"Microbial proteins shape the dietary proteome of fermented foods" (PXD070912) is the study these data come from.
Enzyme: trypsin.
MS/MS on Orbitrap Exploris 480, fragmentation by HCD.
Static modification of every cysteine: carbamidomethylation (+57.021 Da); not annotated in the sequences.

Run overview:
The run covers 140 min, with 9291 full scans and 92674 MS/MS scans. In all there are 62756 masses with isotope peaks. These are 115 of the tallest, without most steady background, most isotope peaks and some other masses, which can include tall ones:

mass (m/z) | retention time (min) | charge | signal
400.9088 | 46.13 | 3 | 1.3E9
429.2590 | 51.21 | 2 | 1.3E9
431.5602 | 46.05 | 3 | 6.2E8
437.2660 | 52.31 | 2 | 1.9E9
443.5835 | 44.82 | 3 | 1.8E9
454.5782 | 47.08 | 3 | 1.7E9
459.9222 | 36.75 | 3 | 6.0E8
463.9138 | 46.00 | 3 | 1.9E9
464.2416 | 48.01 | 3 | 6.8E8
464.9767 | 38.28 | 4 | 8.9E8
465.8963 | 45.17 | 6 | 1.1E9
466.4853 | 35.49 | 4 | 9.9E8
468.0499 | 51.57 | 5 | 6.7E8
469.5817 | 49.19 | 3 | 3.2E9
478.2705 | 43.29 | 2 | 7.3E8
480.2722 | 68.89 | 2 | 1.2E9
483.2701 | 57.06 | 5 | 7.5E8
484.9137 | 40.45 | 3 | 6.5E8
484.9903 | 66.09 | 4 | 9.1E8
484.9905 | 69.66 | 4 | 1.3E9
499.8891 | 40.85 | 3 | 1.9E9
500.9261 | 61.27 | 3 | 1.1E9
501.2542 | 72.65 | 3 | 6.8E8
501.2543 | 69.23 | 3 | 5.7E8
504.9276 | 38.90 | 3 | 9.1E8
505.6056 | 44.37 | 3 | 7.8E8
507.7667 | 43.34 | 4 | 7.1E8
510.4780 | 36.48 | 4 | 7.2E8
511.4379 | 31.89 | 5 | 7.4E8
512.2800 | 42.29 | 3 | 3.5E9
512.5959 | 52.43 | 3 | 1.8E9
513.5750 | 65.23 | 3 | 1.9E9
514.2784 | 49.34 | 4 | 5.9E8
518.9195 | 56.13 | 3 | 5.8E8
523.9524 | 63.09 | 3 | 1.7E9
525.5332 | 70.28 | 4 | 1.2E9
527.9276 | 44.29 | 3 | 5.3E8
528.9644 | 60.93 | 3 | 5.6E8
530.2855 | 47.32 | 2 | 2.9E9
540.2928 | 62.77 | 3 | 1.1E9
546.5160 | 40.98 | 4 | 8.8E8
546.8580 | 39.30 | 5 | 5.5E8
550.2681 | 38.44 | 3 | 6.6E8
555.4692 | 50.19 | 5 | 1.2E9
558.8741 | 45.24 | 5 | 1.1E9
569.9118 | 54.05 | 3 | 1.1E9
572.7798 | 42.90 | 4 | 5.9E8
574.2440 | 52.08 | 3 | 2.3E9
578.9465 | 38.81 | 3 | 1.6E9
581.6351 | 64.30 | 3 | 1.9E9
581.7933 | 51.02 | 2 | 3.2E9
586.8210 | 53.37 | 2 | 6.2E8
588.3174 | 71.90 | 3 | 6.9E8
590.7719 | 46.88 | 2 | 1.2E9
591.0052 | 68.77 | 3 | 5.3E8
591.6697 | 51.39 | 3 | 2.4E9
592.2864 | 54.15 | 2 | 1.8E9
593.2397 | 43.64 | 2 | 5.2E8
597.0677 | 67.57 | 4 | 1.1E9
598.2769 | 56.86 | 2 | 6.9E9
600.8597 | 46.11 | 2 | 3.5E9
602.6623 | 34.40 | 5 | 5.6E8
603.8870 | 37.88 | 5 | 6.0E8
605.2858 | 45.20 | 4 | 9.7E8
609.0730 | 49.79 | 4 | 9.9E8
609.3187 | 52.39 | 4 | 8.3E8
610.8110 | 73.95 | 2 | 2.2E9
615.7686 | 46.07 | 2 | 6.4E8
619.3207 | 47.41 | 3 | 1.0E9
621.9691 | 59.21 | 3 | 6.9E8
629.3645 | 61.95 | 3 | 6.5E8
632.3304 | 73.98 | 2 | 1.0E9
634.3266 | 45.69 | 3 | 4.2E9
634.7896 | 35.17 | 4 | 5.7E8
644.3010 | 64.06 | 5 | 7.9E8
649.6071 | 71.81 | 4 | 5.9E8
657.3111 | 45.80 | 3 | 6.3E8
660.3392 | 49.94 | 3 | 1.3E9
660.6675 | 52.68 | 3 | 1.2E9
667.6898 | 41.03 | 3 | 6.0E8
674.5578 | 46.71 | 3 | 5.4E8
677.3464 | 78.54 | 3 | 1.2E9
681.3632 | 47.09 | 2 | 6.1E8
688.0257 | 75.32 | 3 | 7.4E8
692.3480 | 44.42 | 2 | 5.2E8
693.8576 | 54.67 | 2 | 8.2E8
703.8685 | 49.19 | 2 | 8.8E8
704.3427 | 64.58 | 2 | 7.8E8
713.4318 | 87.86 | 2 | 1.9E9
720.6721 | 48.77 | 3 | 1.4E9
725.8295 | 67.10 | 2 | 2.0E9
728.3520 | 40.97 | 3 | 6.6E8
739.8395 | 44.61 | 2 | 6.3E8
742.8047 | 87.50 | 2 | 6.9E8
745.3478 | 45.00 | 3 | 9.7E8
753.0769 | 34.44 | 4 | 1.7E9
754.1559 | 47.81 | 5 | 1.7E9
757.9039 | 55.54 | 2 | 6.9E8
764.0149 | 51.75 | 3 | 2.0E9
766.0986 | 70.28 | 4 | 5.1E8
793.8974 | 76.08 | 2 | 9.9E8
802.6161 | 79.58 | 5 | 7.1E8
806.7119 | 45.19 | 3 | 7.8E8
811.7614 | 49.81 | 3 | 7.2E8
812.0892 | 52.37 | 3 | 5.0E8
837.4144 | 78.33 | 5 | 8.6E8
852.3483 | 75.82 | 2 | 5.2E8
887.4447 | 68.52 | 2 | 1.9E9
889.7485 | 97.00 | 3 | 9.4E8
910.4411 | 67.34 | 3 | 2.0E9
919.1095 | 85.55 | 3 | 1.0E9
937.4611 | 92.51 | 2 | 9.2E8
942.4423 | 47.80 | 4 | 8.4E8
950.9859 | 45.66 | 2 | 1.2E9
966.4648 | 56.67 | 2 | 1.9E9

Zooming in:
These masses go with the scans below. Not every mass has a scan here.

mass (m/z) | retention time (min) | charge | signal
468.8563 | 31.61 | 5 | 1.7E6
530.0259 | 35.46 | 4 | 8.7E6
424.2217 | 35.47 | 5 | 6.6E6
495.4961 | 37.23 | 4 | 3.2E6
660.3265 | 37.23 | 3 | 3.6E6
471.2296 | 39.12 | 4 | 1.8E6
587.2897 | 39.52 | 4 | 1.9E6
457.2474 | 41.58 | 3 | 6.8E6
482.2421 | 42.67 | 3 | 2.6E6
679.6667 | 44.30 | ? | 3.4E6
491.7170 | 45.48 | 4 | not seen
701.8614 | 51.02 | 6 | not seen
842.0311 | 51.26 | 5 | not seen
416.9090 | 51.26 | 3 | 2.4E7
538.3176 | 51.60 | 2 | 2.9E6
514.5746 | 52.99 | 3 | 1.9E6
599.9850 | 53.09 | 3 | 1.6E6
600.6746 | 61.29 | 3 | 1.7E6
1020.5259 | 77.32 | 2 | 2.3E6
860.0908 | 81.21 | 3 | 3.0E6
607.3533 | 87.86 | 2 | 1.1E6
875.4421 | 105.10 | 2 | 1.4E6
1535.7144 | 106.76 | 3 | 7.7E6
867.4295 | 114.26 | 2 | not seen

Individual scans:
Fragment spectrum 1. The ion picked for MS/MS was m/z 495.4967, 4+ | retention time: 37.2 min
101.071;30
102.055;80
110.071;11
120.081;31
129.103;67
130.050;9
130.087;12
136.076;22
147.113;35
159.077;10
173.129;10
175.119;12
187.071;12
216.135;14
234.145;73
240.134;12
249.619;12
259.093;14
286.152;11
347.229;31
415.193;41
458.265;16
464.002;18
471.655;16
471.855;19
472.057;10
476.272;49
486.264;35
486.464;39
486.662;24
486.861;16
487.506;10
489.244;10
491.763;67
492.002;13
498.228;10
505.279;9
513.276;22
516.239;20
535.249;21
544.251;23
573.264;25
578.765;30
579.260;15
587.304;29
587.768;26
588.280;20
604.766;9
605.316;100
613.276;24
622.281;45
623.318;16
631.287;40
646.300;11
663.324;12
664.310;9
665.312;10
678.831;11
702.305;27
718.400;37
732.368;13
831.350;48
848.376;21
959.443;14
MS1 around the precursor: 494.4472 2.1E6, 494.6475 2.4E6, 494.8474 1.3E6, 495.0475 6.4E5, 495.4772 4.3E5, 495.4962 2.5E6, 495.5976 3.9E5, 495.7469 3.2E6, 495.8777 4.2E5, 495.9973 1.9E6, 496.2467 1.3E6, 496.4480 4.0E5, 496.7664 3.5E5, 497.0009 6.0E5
Possible identities: {"REETGEEKQSSLEEISK": "99%"}
Matched peaks:
101.071: immonium Q
102.055: immonium E
129.103: y1-H2O
130.087: y1-NH3
147.113: y1
159.077: int TG
187.071: int GE
216.135: y2-H2O
234.145: y2
249.619: b4-H2O²⁺
259.093: int EE
286.152: b2
347.229: y3
415.193: b3
458.265: y4-H2O
476.272: y4
498.228: b4-H2O
516.239: b4
535.249: b9-H2O²⁺
544.251: b9²⁺
573.264: b5
578.765: b10-H2O²⁺
579.260: b10-NH3²⁺
587.304: y5-H2O
587.768: b10²⁺
605.316: y5
622.281: b11-H2O²⁺
631.287: b11²⁺
702.305: b6
718.400: y6
732.368: y13²⁺
831.350: b7
959.443: b8

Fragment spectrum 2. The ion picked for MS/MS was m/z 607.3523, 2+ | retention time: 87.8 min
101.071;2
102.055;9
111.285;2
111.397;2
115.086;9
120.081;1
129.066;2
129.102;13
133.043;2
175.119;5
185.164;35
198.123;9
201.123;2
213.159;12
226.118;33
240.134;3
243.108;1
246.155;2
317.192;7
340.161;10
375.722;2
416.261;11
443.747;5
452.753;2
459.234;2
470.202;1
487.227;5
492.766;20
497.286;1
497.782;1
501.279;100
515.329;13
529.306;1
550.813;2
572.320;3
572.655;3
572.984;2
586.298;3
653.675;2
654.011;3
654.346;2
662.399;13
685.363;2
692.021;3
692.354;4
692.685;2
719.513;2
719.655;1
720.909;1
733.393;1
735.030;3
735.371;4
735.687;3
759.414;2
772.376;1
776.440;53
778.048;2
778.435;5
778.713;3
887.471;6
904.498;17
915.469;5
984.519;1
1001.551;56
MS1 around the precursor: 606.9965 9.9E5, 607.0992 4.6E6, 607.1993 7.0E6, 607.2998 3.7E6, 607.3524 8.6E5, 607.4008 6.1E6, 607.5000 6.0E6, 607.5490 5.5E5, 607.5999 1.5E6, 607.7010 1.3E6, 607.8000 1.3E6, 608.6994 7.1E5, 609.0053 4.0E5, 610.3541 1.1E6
Possible identities: {"IVPQNFVVAAR": "99%"}
Matched peaks:
101.071: immonium Q
120.081: immonium F
175.119: y1
185.164: a2
198.123: int PQ-CO
213.159: b2
226.118: int PQ
243.108: int QN
246.155: y2
317.192: y3
340.161: int PQN
416.261: y4
452.753: y8²⁺
487.227: int PQNF
492.766: y9-NH3²⁺
501.279: y9²⁺
515.329: y5
550.813: y10²⁺
586.298: int PQNFV
662.399: y6
685.363: int PQNFVV
759.414: y7-NH3
776.440: y7
887.471: y8-NH3
904.498: y8
984.519: y9-NH3
1001.551: y9

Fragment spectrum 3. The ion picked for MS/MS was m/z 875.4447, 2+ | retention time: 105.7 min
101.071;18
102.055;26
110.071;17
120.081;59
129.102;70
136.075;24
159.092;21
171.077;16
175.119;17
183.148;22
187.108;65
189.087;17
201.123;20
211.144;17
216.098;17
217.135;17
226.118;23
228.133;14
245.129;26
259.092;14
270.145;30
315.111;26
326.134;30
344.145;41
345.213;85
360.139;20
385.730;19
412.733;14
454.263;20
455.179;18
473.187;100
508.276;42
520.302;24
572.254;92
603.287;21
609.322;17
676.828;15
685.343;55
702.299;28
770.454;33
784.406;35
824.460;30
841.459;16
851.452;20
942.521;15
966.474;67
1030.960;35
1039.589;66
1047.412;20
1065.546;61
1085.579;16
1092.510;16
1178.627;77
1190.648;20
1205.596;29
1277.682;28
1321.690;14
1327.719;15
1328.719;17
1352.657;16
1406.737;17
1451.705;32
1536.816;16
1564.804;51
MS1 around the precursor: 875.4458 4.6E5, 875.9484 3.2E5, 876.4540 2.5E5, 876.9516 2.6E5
Possible identities: {"(ac)-ATEEVLVDEITYPTK": "99%"}
Matched peaks:
102.055: immonium E
129.102: y1-H2O
136.075: immonium Y
187.108: a2
259.092: int EE
326.134: b3-H2O
344.145: b3
345.213: y3
360.139: int TEE
455.179: b4-H2O
473.187: b4
508.276: y4
572.254: b5
609.322: y5
685.343: b6
784.406: b7
851.452: y7
966.474: y8
1065.546: y9
1178.627: y10
1277.682: y11
1406.737: y12

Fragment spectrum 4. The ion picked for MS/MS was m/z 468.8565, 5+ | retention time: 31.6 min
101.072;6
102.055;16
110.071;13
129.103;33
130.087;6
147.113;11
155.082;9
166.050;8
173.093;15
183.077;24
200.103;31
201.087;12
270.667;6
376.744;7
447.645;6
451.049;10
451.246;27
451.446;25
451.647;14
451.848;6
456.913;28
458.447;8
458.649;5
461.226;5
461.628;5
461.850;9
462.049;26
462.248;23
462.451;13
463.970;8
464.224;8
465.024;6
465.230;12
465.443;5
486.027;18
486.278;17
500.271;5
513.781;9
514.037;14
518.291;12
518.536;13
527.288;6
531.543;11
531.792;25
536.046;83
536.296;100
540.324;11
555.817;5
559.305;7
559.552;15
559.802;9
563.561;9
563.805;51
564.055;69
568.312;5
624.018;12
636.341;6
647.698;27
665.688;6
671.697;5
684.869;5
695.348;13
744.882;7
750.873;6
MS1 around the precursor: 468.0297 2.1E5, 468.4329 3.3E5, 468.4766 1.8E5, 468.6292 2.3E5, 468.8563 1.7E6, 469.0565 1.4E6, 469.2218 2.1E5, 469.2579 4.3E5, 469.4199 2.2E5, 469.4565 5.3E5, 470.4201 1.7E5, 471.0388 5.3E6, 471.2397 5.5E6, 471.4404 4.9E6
Possible identities: {"AQAEASKRPPGHGATEVLHQKK": "90%"}
Matched peaks:
101.072: immonium Q
102.055: immonium E
110.071: immonium H
129.103: y1-H2O
130.087: y1-NH3
147.113: y1
183.077: b2-NH3
200.103: b2
270.667: y4²⁺
376.744: y6²⁺
500.271: y14³⁺
540.324: y4
555.817: y10²⁺
624.018: y17³⁺
647.698: y18³⁺

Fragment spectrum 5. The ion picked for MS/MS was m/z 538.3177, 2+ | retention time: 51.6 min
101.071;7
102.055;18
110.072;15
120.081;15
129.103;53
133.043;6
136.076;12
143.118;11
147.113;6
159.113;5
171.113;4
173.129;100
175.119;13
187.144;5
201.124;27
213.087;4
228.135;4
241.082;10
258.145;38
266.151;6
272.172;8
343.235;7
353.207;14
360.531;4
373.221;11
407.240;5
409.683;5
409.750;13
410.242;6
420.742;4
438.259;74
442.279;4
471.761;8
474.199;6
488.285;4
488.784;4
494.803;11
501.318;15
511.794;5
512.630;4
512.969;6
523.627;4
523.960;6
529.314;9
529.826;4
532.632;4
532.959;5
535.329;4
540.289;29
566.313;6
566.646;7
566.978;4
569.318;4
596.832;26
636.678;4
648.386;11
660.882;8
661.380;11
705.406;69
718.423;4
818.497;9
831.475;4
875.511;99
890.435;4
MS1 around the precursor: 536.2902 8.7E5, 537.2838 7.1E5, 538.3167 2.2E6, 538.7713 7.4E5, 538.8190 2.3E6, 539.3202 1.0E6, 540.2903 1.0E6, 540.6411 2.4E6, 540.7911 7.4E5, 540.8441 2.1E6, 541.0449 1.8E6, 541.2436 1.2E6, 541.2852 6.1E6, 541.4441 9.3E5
Possible identities: {"SIGLGFKTPR": "99%"}
Matched peaks:
120.081: immonium F
143.118: int IG-CO
171.113: int IG
173.129: a2
175.119: y1
201.124: b2
228.135: int GLG
258.145: b3
272.172: y2
353.207: y6²⁺
373.221: y3
409.750: y7²⁺
410.242: b5-H2O
438.259: y8²⁺
494.803: y9²⁺
501.318: y4
529.314: p-H2O²⁺
648.386: y5
705.406: y6
818.497: y7
875.511: y8

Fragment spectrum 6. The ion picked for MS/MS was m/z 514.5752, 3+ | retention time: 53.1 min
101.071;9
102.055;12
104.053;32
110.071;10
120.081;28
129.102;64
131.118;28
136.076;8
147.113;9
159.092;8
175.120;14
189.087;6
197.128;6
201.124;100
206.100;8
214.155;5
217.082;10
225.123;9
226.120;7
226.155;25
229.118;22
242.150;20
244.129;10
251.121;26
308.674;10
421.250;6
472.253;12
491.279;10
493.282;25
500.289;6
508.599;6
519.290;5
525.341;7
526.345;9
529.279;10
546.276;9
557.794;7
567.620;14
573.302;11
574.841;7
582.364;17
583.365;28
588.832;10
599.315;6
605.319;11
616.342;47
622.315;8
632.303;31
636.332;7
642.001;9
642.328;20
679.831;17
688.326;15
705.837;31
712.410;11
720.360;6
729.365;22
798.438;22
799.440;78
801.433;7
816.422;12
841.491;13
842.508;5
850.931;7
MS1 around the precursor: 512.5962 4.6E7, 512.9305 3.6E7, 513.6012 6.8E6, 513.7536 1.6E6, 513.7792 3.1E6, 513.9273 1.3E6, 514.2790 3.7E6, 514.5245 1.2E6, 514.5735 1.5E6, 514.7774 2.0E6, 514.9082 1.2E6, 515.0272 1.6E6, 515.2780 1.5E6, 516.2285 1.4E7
Possible identities: {"MFGDFQKDTPAER": "99%"}
Matched peaks:
101.071: immonium Q
102.055: immonium E
104.053: immonium M
120.081: immonium F
175.120: y1
251.121: a2
472.253: y4
546.276: y9²⁺
573.302: y5
632.303: y11²⁺
688.326: y6
705.837: y12²⁺
816.422: y7

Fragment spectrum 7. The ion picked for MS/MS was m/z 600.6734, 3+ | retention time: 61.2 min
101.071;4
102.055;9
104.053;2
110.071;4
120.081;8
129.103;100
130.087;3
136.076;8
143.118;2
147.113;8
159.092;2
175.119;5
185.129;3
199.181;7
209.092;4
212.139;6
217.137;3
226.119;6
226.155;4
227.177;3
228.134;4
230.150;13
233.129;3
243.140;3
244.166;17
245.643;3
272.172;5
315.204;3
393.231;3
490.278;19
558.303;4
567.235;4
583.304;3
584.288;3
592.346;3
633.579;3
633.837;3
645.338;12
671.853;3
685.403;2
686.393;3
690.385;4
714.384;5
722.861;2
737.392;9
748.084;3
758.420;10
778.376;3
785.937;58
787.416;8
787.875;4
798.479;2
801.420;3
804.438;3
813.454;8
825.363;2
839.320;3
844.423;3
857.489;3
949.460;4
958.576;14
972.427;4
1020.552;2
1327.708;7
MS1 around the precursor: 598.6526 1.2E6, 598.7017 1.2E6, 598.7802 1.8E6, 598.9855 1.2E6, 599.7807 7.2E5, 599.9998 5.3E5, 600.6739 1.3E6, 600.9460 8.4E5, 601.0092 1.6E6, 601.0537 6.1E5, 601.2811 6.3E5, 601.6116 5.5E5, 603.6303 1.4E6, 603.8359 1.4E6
Possible identities: {"TKPPKVEYVISGWAPK": "99%"}
Matched peaks:
102.055: immonium E
129.103: y1-H2O
130.087: y1-NH3
136.076: immonium Y
147.113: y1
159.092: immonium W
212.139: b2-H2O
226.155: y2-H2O
230.150: b2
244.166: y2
315.204: y3
558.303: y5
645.338: y6
714.384: int PPKVEY
758.420: y7
785.937: y14²⁺
857.489: y8
1020.552: y9

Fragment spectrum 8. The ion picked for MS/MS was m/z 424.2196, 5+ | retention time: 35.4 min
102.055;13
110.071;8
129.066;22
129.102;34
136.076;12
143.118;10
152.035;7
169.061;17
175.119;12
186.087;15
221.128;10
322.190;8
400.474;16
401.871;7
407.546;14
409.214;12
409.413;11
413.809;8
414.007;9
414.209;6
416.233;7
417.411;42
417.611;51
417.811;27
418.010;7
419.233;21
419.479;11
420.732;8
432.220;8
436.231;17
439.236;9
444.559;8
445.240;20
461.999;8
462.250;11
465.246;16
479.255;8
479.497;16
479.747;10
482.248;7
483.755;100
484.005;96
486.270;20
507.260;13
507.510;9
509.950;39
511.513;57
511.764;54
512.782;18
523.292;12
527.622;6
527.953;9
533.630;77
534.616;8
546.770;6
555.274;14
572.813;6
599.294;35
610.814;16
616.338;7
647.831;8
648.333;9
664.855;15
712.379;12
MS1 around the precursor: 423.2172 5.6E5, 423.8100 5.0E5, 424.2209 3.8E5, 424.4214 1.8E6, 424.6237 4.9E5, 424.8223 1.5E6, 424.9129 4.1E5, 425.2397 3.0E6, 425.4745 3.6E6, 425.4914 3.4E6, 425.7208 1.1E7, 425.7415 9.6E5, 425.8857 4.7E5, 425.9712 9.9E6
Possible identities: {"GQSSRPQDRHQKIYNFR": "90%"}
Matched peaks:
110.071: immonium H
136.076: immonium Y
169.061: b2-NH3
175.119: y1
186.087: b2
322.190: y2
436.231: y3
534.616: y12³⁺
599.294: y4
648.333: b16³⁺
712.379: y5

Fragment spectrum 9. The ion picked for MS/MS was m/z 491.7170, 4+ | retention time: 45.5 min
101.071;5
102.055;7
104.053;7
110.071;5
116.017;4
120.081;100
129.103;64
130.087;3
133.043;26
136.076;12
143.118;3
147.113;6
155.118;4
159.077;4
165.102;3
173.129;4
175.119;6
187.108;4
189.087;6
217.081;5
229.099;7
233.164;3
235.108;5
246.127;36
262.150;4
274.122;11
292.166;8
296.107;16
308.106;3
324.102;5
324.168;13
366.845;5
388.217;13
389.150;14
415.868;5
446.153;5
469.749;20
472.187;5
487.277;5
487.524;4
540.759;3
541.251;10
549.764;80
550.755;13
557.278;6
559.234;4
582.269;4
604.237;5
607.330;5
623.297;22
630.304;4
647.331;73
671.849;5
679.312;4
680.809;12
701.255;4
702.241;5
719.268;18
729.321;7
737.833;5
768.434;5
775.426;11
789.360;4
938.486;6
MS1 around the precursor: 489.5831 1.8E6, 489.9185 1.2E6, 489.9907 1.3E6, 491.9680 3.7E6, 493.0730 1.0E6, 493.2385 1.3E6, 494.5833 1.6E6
Possible identities: {"CLDTNDFCYKPCKSR": "99%"}
Matched peaks:
120.081: immonium F
133.043: a1
136.076: immonium Y
175.119: y1
189.087: int DT-CO
217.081: int DT
246.127: a2
262.150: y2
274.122: b2
292.166: int YK
296.107: int CY-CO
308.106: int FC
324.102: int CY
324.168: y5²⁺
366.845: y8³⁺
388.217: y6²⁺
389.150: b3
415.868: y9³⁺
446.153: int DTND
469.749: y7²⁺
472.187: b4-H2O
540.759: y8-H2O²⁺
541.251: y8-NH3²⁺
549.764: y8²⁺
604.237: b5
623.297: y9²⁺
630.304: y5-NH3
647.331: y5
680.809: y10²⁺
701.255: b6-H2O
702.241: b6-NH3
719.268: b6
729.321: y11-NH3²⁺
737.833: y11²⁺
775.426: y6
938.486: y7

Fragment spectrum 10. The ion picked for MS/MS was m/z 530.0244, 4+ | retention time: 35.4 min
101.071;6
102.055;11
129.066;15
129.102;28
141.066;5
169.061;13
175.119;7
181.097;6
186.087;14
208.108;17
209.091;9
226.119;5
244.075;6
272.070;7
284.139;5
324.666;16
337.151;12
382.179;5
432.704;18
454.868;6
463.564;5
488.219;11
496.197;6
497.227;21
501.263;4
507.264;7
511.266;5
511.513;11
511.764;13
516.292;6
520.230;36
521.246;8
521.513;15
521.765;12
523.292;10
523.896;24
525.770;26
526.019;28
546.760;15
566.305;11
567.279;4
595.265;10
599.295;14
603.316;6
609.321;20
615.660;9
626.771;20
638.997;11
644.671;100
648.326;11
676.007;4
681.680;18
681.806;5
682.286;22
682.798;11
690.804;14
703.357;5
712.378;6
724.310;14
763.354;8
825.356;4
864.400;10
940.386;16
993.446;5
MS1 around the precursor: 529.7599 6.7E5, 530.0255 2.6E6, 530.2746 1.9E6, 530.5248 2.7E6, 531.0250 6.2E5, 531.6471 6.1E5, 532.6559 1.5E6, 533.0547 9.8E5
Same neutral mass as scan 8, at another charge and at about the same time. Shared peaks include that scan's b2, b16³⁺, y1, y4 and y5.
Possible identities: {"GQSSRPQDRHQKIYNFR": "90%"}
Matched peaks:
101.071: immonium Q
169.061: b2-NH3
175.119: y1
186.087: b2
525.770: p-NH3⁴⁺
526.019: p-NH3⁴⁺ isotope
599.295: y4
615.660: y14³⁺
644.671: y15³⁺
648.326: b16³⁺
703.357: b12²⁺
712.378: y5

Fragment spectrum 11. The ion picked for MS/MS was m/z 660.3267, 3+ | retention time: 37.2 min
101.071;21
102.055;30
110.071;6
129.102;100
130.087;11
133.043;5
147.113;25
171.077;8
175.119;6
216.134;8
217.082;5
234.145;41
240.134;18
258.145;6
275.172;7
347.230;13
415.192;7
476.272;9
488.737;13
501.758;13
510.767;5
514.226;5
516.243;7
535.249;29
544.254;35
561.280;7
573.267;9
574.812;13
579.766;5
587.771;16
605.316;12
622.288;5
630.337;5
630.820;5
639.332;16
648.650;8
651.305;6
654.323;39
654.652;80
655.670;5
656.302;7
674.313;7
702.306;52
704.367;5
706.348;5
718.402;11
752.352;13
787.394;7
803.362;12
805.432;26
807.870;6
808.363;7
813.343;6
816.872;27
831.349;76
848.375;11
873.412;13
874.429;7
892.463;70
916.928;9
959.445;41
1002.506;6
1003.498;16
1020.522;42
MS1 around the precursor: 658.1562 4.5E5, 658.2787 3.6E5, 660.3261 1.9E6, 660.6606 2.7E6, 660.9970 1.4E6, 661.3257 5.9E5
The same neutral mass as scan 1, at another charge and at about the same time. The peaks in common include that scan's b9²⁺, b10²⁺, y1, y2, y3, y4, y5 and y6.
Possible identities: {"REETGEEKQSSLEEISK": "99%"}
Matched peaks:
101.071: immonium Q
102.055: immonium E
129.102: y1-H2O
130.087: y1-NH3
147.113: y1
216.134: y2-H2O
234.145: y2
240.134: int EK-H2O
258.145: int EK
347.230: y3
415.192: b3
476.272: y4
501.758: y9-H2O²⁺
510.767: y9²⁺
516.243: b4
535.249: b9-H2O²⁺
544.254: b9²⁺
573.267: b5
574.812: y10²⁺
587.771: b10²⁺
605.316: y5
622.288: b11-H2O²⁺
630.820: y11-NH3²⁺
639.332: y11²⁺
654.323: p-H2O³⁺
654.652: p-NH3³⁺
674.313: a6
702.306: b6
718.402: y6
752.352: b13²⁺
805.432: y7
807.870: b14-H2O²⁺
808.363: b14-NH3²⁺
813.343: b7-H2O
816.872: b14²⁺
831.349: b7
873.412: b15²⁺
892.463: y8
916.928: b16²⁺
959.445: b8
1002.506: y9-H2O
1003.498: y9-NH3
1020.522: y9

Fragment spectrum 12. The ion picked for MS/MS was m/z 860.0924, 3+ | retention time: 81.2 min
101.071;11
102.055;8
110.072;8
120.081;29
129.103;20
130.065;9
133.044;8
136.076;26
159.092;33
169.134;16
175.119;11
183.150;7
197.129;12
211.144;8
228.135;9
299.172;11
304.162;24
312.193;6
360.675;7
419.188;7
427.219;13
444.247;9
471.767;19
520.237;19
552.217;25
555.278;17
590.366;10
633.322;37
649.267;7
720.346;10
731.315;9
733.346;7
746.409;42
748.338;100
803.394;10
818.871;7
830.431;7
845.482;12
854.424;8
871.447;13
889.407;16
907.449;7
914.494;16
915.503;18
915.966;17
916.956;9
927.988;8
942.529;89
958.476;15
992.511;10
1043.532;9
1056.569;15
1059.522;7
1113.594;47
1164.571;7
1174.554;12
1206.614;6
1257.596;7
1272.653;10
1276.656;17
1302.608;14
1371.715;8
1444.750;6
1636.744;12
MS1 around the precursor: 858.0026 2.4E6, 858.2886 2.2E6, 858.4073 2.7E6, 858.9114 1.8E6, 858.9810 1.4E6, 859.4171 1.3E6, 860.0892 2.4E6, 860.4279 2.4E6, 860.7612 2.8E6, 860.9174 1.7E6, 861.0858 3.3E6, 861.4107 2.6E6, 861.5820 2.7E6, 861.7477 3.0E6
Possible identities: {"DQHGNPVPLTDQYGNPVILTDER": "99%"}
Matched peaks:
101.071: immonium Q
102.055: immonium E
110.072: immonium H
136.076: immonium Y
169.134: int PV-CO
175.119: y1
183.150: int PL-CO
197.129: int PV
211.144: int PL
304.162: y2
312.193: int PLT
419.188: y3
427.219: int PLTD
471.767: y8²⁺
520.237: y4
552.217: b5
555.278: int PLTDQ
633.322: y5
649.267: b6
720.346: a7
731.315: b7-NH3
733.346: b13²⁺
746.409: y6
748.338: b7
818.871: b15²⁺
845.482: y7
907.449: y16-NH3²⁺
915.966: y16²⁺
942.529: y8
958.476: b9
1056.569: y9
1059.522: b10
1113.594: y10
1174.554: b11
1276.656: y11
1302.608: b12
1636.744: b15

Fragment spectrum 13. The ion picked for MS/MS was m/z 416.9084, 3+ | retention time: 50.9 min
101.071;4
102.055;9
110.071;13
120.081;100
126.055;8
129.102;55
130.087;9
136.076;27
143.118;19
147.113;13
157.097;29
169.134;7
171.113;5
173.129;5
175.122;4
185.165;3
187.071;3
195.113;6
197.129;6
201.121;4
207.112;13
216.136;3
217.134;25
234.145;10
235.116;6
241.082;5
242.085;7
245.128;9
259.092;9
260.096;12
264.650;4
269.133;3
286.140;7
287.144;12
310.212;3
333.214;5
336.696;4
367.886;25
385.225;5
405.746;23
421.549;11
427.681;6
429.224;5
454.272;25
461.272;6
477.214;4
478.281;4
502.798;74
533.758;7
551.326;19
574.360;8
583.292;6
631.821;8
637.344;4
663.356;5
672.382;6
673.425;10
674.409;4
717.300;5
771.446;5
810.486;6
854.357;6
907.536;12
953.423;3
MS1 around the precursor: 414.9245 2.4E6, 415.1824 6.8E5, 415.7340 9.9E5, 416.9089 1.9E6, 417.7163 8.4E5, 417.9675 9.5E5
Possible identities: {"FPPPHVIQVSK": "99%"}
Matched peaks:
101.071: immonium Q
110.071: immonium H
120.081: immonium F
129.102: y1-H2O
130.087: y1-NH3
147.113: y1
195.113: int PP
216.136: y2-H2O
217.134: a2
234.145: y2
245.128: b2
333.214: y3
367.886: y10³⁺
405.746: y7²⁺
429.224: int PPPH
454.272: y8²⁺
461.272: y4
478.281: int HVIQ
502.798: y9²⁺
551.326: y10²⁺
574.360: y5
672.382: int PPHVIQ
673.425: y6
810.486: y7
907.536: y8

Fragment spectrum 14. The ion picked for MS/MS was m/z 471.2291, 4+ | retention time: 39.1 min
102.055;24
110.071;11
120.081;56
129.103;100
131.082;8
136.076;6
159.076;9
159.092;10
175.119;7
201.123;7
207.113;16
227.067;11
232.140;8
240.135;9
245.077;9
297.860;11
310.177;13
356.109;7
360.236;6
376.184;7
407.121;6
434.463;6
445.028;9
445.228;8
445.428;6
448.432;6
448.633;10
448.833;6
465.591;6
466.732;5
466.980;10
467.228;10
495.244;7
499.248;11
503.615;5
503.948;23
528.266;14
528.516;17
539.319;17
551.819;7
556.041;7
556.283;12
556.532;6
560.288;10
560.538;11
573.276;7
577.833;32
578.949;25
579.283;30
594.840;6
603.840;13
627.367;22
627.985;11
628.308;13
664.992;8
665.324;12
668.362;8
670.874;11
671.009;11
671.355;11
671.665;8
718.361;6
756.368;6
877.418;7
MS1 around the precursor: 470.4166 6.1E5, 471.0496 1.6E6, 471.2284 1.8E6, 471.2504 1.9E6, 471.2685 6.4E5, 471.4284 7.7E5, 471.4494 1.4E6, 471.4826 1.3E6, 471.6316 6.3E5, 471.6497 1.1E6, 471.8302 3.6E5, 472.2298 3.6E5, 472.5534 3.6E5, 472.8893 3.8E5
Possible identities: {"FPRPEEHEGEQWKGR": "65%"}
Matched peaks:
102.055: immonium E
110.071: immonium H
120.081: immonium F
159.092: immonium W
175.119: y1
232.140: y2
360.236: y3
376.184: y9³⁺
434.463: y14⁴⁺
466.732: p-H2O⁴⁺
466.980: p-H2O⁴⁺ isotope
467.228: p-H2O⁴⁺ 2nd isotope
495.244: y8²⁺
578.949: y14³⁺
579.283: y14³⁺ isotope
756.368: b6

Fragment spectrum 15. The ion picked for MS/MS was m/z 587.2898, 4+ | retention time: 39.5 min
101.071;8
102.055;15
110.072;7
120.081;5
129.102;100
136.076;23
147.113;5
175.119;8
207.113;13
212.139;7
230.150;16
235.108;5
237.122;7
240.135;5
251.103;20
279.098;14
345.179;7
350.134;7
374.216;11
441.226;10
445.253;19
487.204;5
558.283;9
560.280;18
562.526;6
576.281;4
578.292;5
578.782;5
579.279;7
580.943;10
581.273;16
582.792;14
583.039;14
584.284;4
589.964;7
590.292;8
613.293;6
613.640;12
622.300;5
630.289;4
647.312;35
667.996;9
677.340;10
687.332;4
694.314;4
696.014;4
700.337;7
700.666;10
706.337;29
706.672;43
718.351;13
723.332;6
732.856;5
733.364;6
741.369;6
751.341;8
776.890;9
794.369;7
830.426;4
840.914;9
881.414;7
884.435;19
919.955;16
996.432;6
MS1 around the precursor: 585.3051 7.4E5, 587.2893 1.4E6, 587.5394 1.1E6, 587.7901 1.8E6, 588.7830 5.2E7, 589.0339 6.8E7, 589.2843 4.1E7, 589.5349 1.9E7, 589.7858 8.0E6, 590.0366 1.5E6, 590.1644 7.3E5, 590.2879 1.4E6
Possible identities: {"TKDYASGAAQKTKDYASDAAQR": "99%"}
Matched peaks:
101.071: immonium Q
136.076: immonium Y
175.119: y1
207.113: int YA-CO
212.139: b2-H2O
230.150: b2
235.108: int YA
251.103: int DY-CO
279.098: int DY
345.179: b3
350.134: int DYA
374.216: y3
445.253: y4
560.280: y5
579.279: b5
582.792: p-H2O⁴⁺
583.039: p-NH3⁴⁺
589.964: y17³⁺
613.293: y11²⁺
613.640: y18³⁺
630.289: y6-NH3
647.312: y6
667.996: y19³⁺
677.340: y12²⁺
700.337: y7-H2O
706.337: y20³⁺
706.672: y20³⁺ isotope
718.351: y7
723.332: b7
732.856: y13-NH3²⁺
733.364: b14²⁺
741.369: y13²⁺
776.890: y14²⁺
794.369: b8
840.914: y16²⁺
881.414: y8
884.435: y17²⁺
919.955: y18²⁺
996.432: y9

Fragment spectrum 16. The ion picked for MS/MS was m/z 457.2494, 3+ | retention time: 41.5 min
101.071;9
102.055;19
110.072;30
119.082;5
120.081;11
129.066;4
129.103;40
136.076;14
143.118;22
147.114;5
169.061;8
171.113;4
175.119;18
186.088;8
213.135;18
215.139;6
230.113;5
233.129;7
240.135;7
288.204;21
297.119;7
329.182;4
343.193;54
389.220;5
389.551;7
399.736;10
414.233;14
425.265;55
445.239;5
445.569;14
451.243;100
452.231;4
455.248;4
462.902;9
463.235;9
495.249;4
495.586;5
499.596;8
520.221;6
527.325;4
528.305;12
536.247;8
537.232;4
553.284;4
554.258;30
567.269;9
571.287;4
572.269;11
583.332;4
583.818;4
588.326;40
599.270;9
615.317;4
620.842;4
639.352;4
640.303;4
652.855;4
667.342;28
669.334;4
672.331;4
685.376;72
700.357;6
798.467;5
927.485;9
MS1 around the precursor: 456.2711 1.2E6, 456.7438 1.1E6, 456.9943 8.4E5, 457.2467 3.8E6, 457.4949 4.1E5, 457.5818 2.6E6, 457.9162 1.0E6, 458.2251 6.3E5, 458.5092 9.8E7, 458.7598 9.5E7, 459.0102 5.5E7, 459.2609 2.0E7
Possible identities: {"EGQKELPYHLR": "99%"}
Matched peaks:
101.071: immonium Q
102.055: a1
110.072: immonium H
136.076: immonium Y
169.061: b2-H2O
175.119: y1
186.088: int GQ
213.135: y3²⁺
288.204: y2
297.119: b3-H2O
343.193: y5²⁺
399.736: y6²⁺
414.233: y10³⁺
425.265: y3
451.243: p-H2O³⁺
455.248: y7-H2O²⁺
528.305: y8²⁺
554.258: b5-H2O
572.269: b5
583.332: y9-H2O²⁺
583.818: y9-NH3²⁺
588.326: y4
620.842: y10²⁺
667.342: b6-H2O
685.376: y5
798.467: y6

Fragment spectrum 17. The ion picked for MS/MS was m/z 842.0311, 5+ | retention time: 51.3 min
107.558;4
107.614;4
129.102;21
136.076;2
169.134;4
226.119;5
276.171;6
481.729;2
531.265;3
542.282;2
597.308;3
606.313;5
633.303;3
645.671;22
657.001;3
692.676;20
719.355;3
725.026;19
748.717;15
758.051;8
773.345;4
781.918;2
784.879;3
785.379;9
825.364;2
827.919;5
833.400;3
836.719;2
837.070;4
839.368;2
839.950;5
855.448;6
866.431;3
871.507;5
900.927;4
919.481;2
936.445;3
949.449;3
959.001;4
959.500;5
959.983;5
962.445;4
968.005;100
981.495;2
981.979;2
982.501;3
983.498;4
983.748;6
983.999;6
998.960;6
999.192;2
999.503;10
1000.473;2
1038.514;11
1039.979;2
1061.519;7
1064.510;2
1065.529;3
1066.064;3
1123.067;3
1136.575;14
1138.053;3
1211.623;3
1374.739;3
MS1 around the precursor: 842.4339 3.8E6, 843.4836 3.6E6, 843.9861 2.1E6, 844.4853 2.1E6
Possible identities: {"KFPPQQQQTQPGKEHAMNPVPQFTSPDYKPSNKLQGK": "90%"}
Matched peaks:
129.102: y1-H2O
136.076: immonium Y
226.119: int PQ
276.171: b2
542.282: b9²⁺
597.308: b10-H2O²⁺
606.313: b10²⁺
645.671: y17³⁺
692.676: b18³⁺
725.026: b19³⁺
758.051: b20³⁺
781.918: y14²⁺
855.448: y15²⁺
871.507: y8
919.481: y16²⁺
959.001: y17-H2O²⁺
959.500: y17-NH3²⁺
968.005: y17²⁺
981.495: b17²⁺
982.501: b8
999.192: y27³⁺
1038.514: b18²⁺
1066.064: y19²⁺
1123.067: y20²⁺
1136.575: b20²⁺
1211.623: b10
1374.739: y12

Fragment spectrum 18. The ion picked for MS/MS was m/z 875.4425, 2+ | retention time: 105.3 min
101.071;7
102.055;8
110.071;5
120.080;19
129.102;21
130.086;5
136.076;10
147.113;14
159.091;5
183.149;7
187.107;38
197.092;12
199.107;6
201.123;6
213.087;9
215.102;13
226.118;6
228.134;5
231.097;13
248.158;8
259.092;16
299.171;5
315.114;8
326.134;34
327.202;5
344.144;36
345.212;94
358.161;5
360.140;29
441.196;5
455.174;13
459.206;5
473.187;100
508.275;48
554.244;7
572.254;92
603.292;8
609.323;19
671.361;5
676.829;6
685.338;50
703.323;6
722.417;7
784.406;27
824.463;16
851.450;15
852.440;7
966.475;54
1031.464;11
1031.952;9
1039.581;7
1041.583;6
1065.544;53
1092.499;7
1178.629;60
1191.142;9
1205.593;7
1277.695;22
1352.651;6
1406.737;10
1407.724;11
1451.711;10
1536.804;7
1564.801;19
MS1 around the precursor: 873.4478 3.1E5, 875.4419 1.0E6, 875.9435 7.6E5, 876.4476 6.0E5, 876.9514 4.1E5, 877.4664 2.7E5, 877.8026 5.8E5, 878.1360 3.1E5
Same precursor as scan 3 and at about the same time. The peaks in common include that scan's y4, y5, y7, y8, y9, y10, y11 and y12.
Possible identities: {"(ac)-ATEEVLVDEITYPTK": "99%"}
Matched peaks:
102.055: immonium E
129.102: y1-H2O
130.086: y1-NH3
136.076: immonium Y
147.113: y1
187.107: a2
197.092: b2-H2O
199.107: int PT
213.087: int TE-H2O
215.102: b2
231.097: int TE
248.158: y2
259.092: int EE
326.134: b3-H2O
327.202: y3-H2O
344.144: b3
345.212: y3
358.161: int EEV
360.140: int TEE
455.174: b4-H2O
459.206: int TEEV
473.187: b4
508.275: y4
554.244: b5-H2O
572.254: b5
609.323: y5
685.338: b6
784.406: b7
851.450: y7
966.475: y8
1065.544: y9
1178.629: y10
1277.695: y11
1406.737: y12

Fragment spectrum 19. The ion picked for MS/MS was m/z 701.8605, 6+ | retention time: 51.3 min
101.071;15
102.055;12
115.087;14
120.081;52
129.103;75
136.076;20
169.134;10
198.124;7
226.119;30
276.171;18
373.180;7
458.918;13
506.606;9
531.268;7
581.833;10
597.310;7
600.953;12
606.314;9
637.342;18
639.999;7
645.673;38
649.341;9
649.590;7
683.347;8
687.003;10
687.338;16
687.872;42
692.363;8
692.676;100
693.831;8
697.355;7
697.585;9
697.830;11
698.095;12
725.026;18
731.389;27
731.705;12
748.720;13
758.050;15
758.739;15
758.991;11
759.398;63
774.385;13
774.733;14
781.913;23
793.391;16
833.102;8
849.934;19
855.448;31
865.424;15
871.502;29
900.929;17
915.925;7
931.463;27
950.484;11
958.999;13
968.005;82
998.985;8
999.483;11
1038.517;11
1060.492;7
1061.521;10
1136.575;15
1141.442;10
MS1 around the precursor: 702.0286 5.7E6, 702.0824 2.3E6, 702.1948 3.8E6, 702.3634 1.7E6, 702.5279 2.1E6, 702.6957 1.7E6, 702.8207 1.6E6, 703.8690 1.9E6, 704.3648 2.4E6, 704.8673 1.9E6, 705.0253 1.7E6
The same neutral mass as scan 17, in a different charge state and at about the same time. Shared peaks include scan 17's b19³⁺, b20²⁺, b20³⁺, y8, y14²⁺, y15²⁺, y17²⁺ and y17³⁺.
Possible identities: {"KFPPQQQQTQPGKEHAMNPVPQFTSPDYKPSNKLQGK": "90%"}
Matched peaks:
101.071: immonium Q
102.055: immonium E
120.081: immonium F
129.103: y1-H2O
136.076: immonium Y
198.124: int PQ-CO
226.119: int PQ
276.171: b2
458.918: y12³⁺
581.833: y10²⁺
597.310: b10-H2O²⁺
606.314: b10²⁺
645.673: y17³⁺
683.347: b12²⁺
687.872: y12²⁺
692.676: b18³⁺
725.026: b19³⁺
731.389: y13²⁺
758.050: b20³⁺
781.913: y14²⁺
855.448: y15²⁺
871.502: y8
958.999: y17-H2O²⁺
968.005: y17²⁺
1038.517: b18²⁺
1136.575: b20²⁺

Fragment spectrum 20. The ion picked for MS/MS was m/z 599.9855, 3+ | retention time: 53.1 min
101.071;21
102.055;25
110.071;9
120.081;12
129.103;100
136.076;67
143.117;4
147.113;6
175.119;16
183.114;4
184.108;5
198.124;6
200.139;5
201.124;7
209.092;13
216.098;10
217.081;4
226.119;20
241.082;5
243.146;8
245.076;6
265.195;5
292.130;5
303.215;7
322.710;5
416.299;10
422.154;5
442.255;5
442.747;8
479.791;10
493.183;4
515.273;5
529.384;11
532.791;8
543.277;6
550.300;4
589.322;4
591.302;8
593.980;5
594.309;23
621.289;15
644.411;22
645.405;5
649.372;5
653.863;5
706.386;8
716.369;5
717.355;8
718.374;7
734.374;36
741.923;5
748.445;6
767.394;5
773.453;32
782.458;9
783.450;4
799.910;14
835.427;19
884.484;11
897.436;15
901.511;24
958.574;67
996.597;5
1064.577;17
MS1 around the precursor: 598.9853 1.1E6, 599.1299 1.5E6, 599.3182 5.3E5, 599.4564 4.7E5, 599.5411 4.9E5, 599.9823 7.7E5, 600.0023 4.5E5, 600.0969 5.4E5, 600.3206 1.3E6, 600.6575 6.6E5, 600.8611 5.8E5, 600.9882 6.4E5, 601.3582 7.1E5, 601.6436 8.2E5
Possible identities: {"KAYEEIYQEDLIKR": "99%"}
Matched peaks:
101.071: immonium Q
102.055: immonium E
136.076: immonium Y
175.119: y1
183.114: b2-NH3
200.139: b2
217.081: int ED-CO
245.076: int ED
265.195: y4²⁺
292.130: int YQ
303.215: y2
322.710: y5²⁺
416.299: y3
422.154: int YEE
442.255: y7-H2O²⁺
442.747: y7-NH3²⁺
529.384: y4
532.791: y8²⁺
593.980: p-H2O³⁺
594.309: p-NH3³⁺
621.289: b5
644.411: y5
716.369: b6-H2O
718.374: y11²⁺
734.374: b6
773.453: y6
799.910: y12²⁺
835.427: y13²⁺
884.484: y7-NH3
897.436: b7
901.511: y7
1064.577: y8

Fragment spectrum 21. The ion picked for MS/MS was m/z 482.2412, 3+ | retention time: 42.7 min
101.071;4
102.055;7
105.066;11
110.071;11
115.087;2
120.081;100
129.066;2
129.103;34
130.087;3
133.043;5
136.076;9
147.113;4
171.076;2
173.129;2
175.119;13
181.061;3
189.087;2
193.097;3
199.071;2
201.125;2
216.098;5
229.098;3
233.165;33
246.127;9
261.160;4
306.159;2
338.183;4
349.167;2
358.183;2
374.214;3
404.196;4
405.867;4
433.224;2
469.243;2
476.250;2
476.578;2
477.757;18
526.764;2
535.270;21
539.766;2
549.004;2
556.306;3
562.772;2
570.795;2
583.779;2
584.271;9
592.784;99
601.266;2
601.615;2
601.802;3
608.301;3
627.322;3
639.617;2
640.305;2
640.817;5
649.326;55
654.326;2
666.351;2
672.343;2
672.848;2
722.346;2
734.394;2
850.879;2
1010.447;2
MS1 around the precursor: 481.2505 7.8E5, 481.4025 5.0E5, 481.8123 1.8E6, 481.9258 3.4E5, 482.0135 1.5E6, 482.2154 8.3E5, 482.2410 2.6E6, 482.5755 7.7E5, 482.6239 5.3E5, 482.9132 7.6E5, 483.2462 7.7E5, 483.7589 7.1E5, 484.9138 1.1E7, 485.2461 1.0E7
Possible identities: {"FLDDQNRHIMR": "99%"}
Matched peaks:
101.071: immonium Q
110.071: immonium H
120.081: immonium F
175.119: y1
233.165: a2
261.160: b2
306.159: y2
469.243: y7-NH3²⁺
477.757: y7²⁺
535.270: y8²⁺
556.306: y4
583.779: y9-H2O²⁺
584.271: y9-NH3²⁺
592.784: y9²⁺
601.266: b5-H2O
640.817: y10-NH3²⁺
649.326: y10²⁺

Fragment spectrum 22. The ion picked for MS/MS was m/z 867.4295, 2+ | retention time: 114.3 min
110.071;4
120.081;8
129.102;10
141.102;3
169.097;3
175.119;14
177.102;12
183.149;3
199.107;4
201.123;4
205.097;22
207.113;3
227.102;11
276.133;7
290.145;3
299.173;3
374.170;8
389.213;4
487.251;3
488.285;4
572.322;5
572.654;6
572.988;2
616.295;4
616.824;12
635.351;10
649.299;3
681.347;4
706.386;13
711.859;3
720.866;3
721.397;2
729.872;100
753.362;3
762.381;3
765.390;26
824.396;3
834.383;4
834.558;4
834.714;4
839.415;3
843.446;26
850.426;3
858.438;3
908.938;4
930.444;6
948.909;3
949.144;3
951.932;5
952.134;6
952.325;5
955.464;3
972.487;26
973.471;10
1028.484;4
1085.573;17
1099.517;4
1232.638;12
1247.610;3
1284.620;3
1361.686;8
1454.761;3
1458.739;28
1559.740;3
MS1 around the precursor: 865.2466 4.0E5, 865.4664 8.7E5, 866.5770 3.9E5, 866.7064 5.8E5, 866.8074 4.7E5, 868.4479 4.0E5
Possible identities: {"GFAPEFLEHAFVVDR": "90%"}
Matched peaks:
110.071: immonium H
120.081: immonium F
141.102: int AP-CO
169.097: int AP
175.119: y1
177.102: a2
199.107: int PE-CO
205.097: b2
227.102: int PE
276.133: b3
290.145: y2
374.170: int PEF
389.213: y3
487.251: int PEFL
488.285: y4
616.295: int PEFLE
616.824: y10²⁺
635.351: y5
649.299: b6
681.347: y11²⁺
706.386: y6
720.866: y12-H2O²⁺
729.872: y12²⁺
762.381: b7
765.390: y13²⁺
843.446: y7
858.438: p-H2O²⁺
955.464: y8-NH3
972.487: y8
1028.484: b9
1085.573: y9
1099.517: b10
1232.638: y10
1361.686: y11
1458.739: y12
1559.740: b14

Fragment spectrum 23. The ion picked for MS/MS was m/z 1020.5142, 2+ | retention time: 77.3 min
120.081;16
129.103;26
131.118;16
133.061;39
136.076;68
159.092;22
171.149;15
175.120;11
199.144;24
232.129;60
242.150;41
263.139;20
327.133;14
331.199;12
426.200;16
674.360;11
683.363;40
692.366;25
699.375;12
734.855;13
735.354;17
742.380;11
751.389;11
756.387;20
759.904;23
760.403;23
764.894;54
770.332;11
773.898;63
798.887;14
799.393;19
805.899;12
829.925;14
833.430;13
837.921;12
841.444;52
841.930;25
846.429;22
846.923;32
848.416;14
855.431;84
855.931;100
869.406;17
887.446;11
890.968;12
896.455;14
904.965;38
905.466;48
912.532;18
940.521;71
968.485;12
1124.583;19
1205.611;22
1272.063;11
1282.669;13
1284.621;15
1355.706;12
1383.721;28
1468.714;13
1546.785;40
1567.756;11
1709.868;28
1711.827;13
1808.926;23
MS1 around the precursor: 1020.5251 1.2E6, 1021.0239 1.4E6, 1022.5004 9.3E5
Possible identities: {"LQSGDALRVPSGTTYYVVN": "90%"}
Matched peaks:
133.061: y1
136.076: immonium Y
171.149: int VV-CO
199.144: int VV
232.129: y2
242.150: b2
263.139: int YV
327.133: int YY
331.199: y3
426.200: int YYV
683.363: b14-H2O²⁺
692.366: b14²⁺
764.894: b15-H2O²⁺
773.898: b15²⁺
846.429: b16-H2O²⁺
846.923: b16-NH3²⁺
855.431: b16²⁺
855.931: b16²⁺ isotope
896.455: b17-NH3²⁺
904.965: b17²⁺
905.466: b17²⁺ isotope
912.532: a9
940.521: b9
1282.669: b13
1355.706: y12
1383.721: b14
1546.785: b15
1709.868: b16
1808.926: b17

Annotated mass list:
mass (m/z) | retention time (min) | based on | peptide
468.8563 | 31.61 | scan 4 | AQAEASKRPPGHGATEVLHQKK
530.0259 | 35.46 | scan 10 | GQSSRPQDRHQKIYNFR
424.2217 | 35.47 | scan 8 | GQSSRPQDRHQKIYNFR
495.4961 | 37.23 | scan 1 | REETGEEKQSSLEEISK
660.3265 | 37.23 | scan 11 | REETGEEKQSSLEEISK
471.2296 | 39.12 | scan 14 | FPRPEEHEGEQWKGR (uncertain)
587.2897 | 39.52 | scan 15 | TKDYASGAAQKTKDYASDAAQR
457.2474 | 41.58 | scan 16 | EGQKELPYHLR
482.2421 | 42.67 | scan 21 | FLDDQNRHIMR
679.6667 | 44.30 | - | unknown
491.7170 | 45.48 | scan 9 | CLDTNDFCYKPCKSR
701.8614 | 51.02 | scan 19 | KFPPQQQQTQPGKEHAMNPVPQFTSPDYKPSNKLQGK
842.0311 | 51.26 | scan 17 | KFPPQQQQTQPGKEHAMNPVPQFTSPDYKPSNKLQGK
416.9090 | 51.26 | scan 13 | FPPPHVIQVSK
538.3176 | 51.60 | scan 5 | SIGLGFKTPR
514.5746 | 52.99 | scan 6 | MFGDFQKDTPAER
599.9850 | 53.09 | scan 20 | KAYEEIYQEDLIKR
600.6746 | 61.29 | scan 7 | TKPPKVEYVISGWAPK
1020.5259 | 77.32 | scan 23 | LQSGDALRVPSGTTYYVVN
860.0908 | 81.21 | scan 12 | DQHGNPVPLTDQYGNPVILTDER
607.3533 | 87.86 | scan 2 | IVPQNFVVAAR
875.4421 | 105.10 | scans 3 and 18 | (ac)-ATEEVLVDEITYPTK
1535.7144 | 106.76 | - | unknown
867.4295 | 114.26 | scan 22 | GFAPEFLEHAFVVDR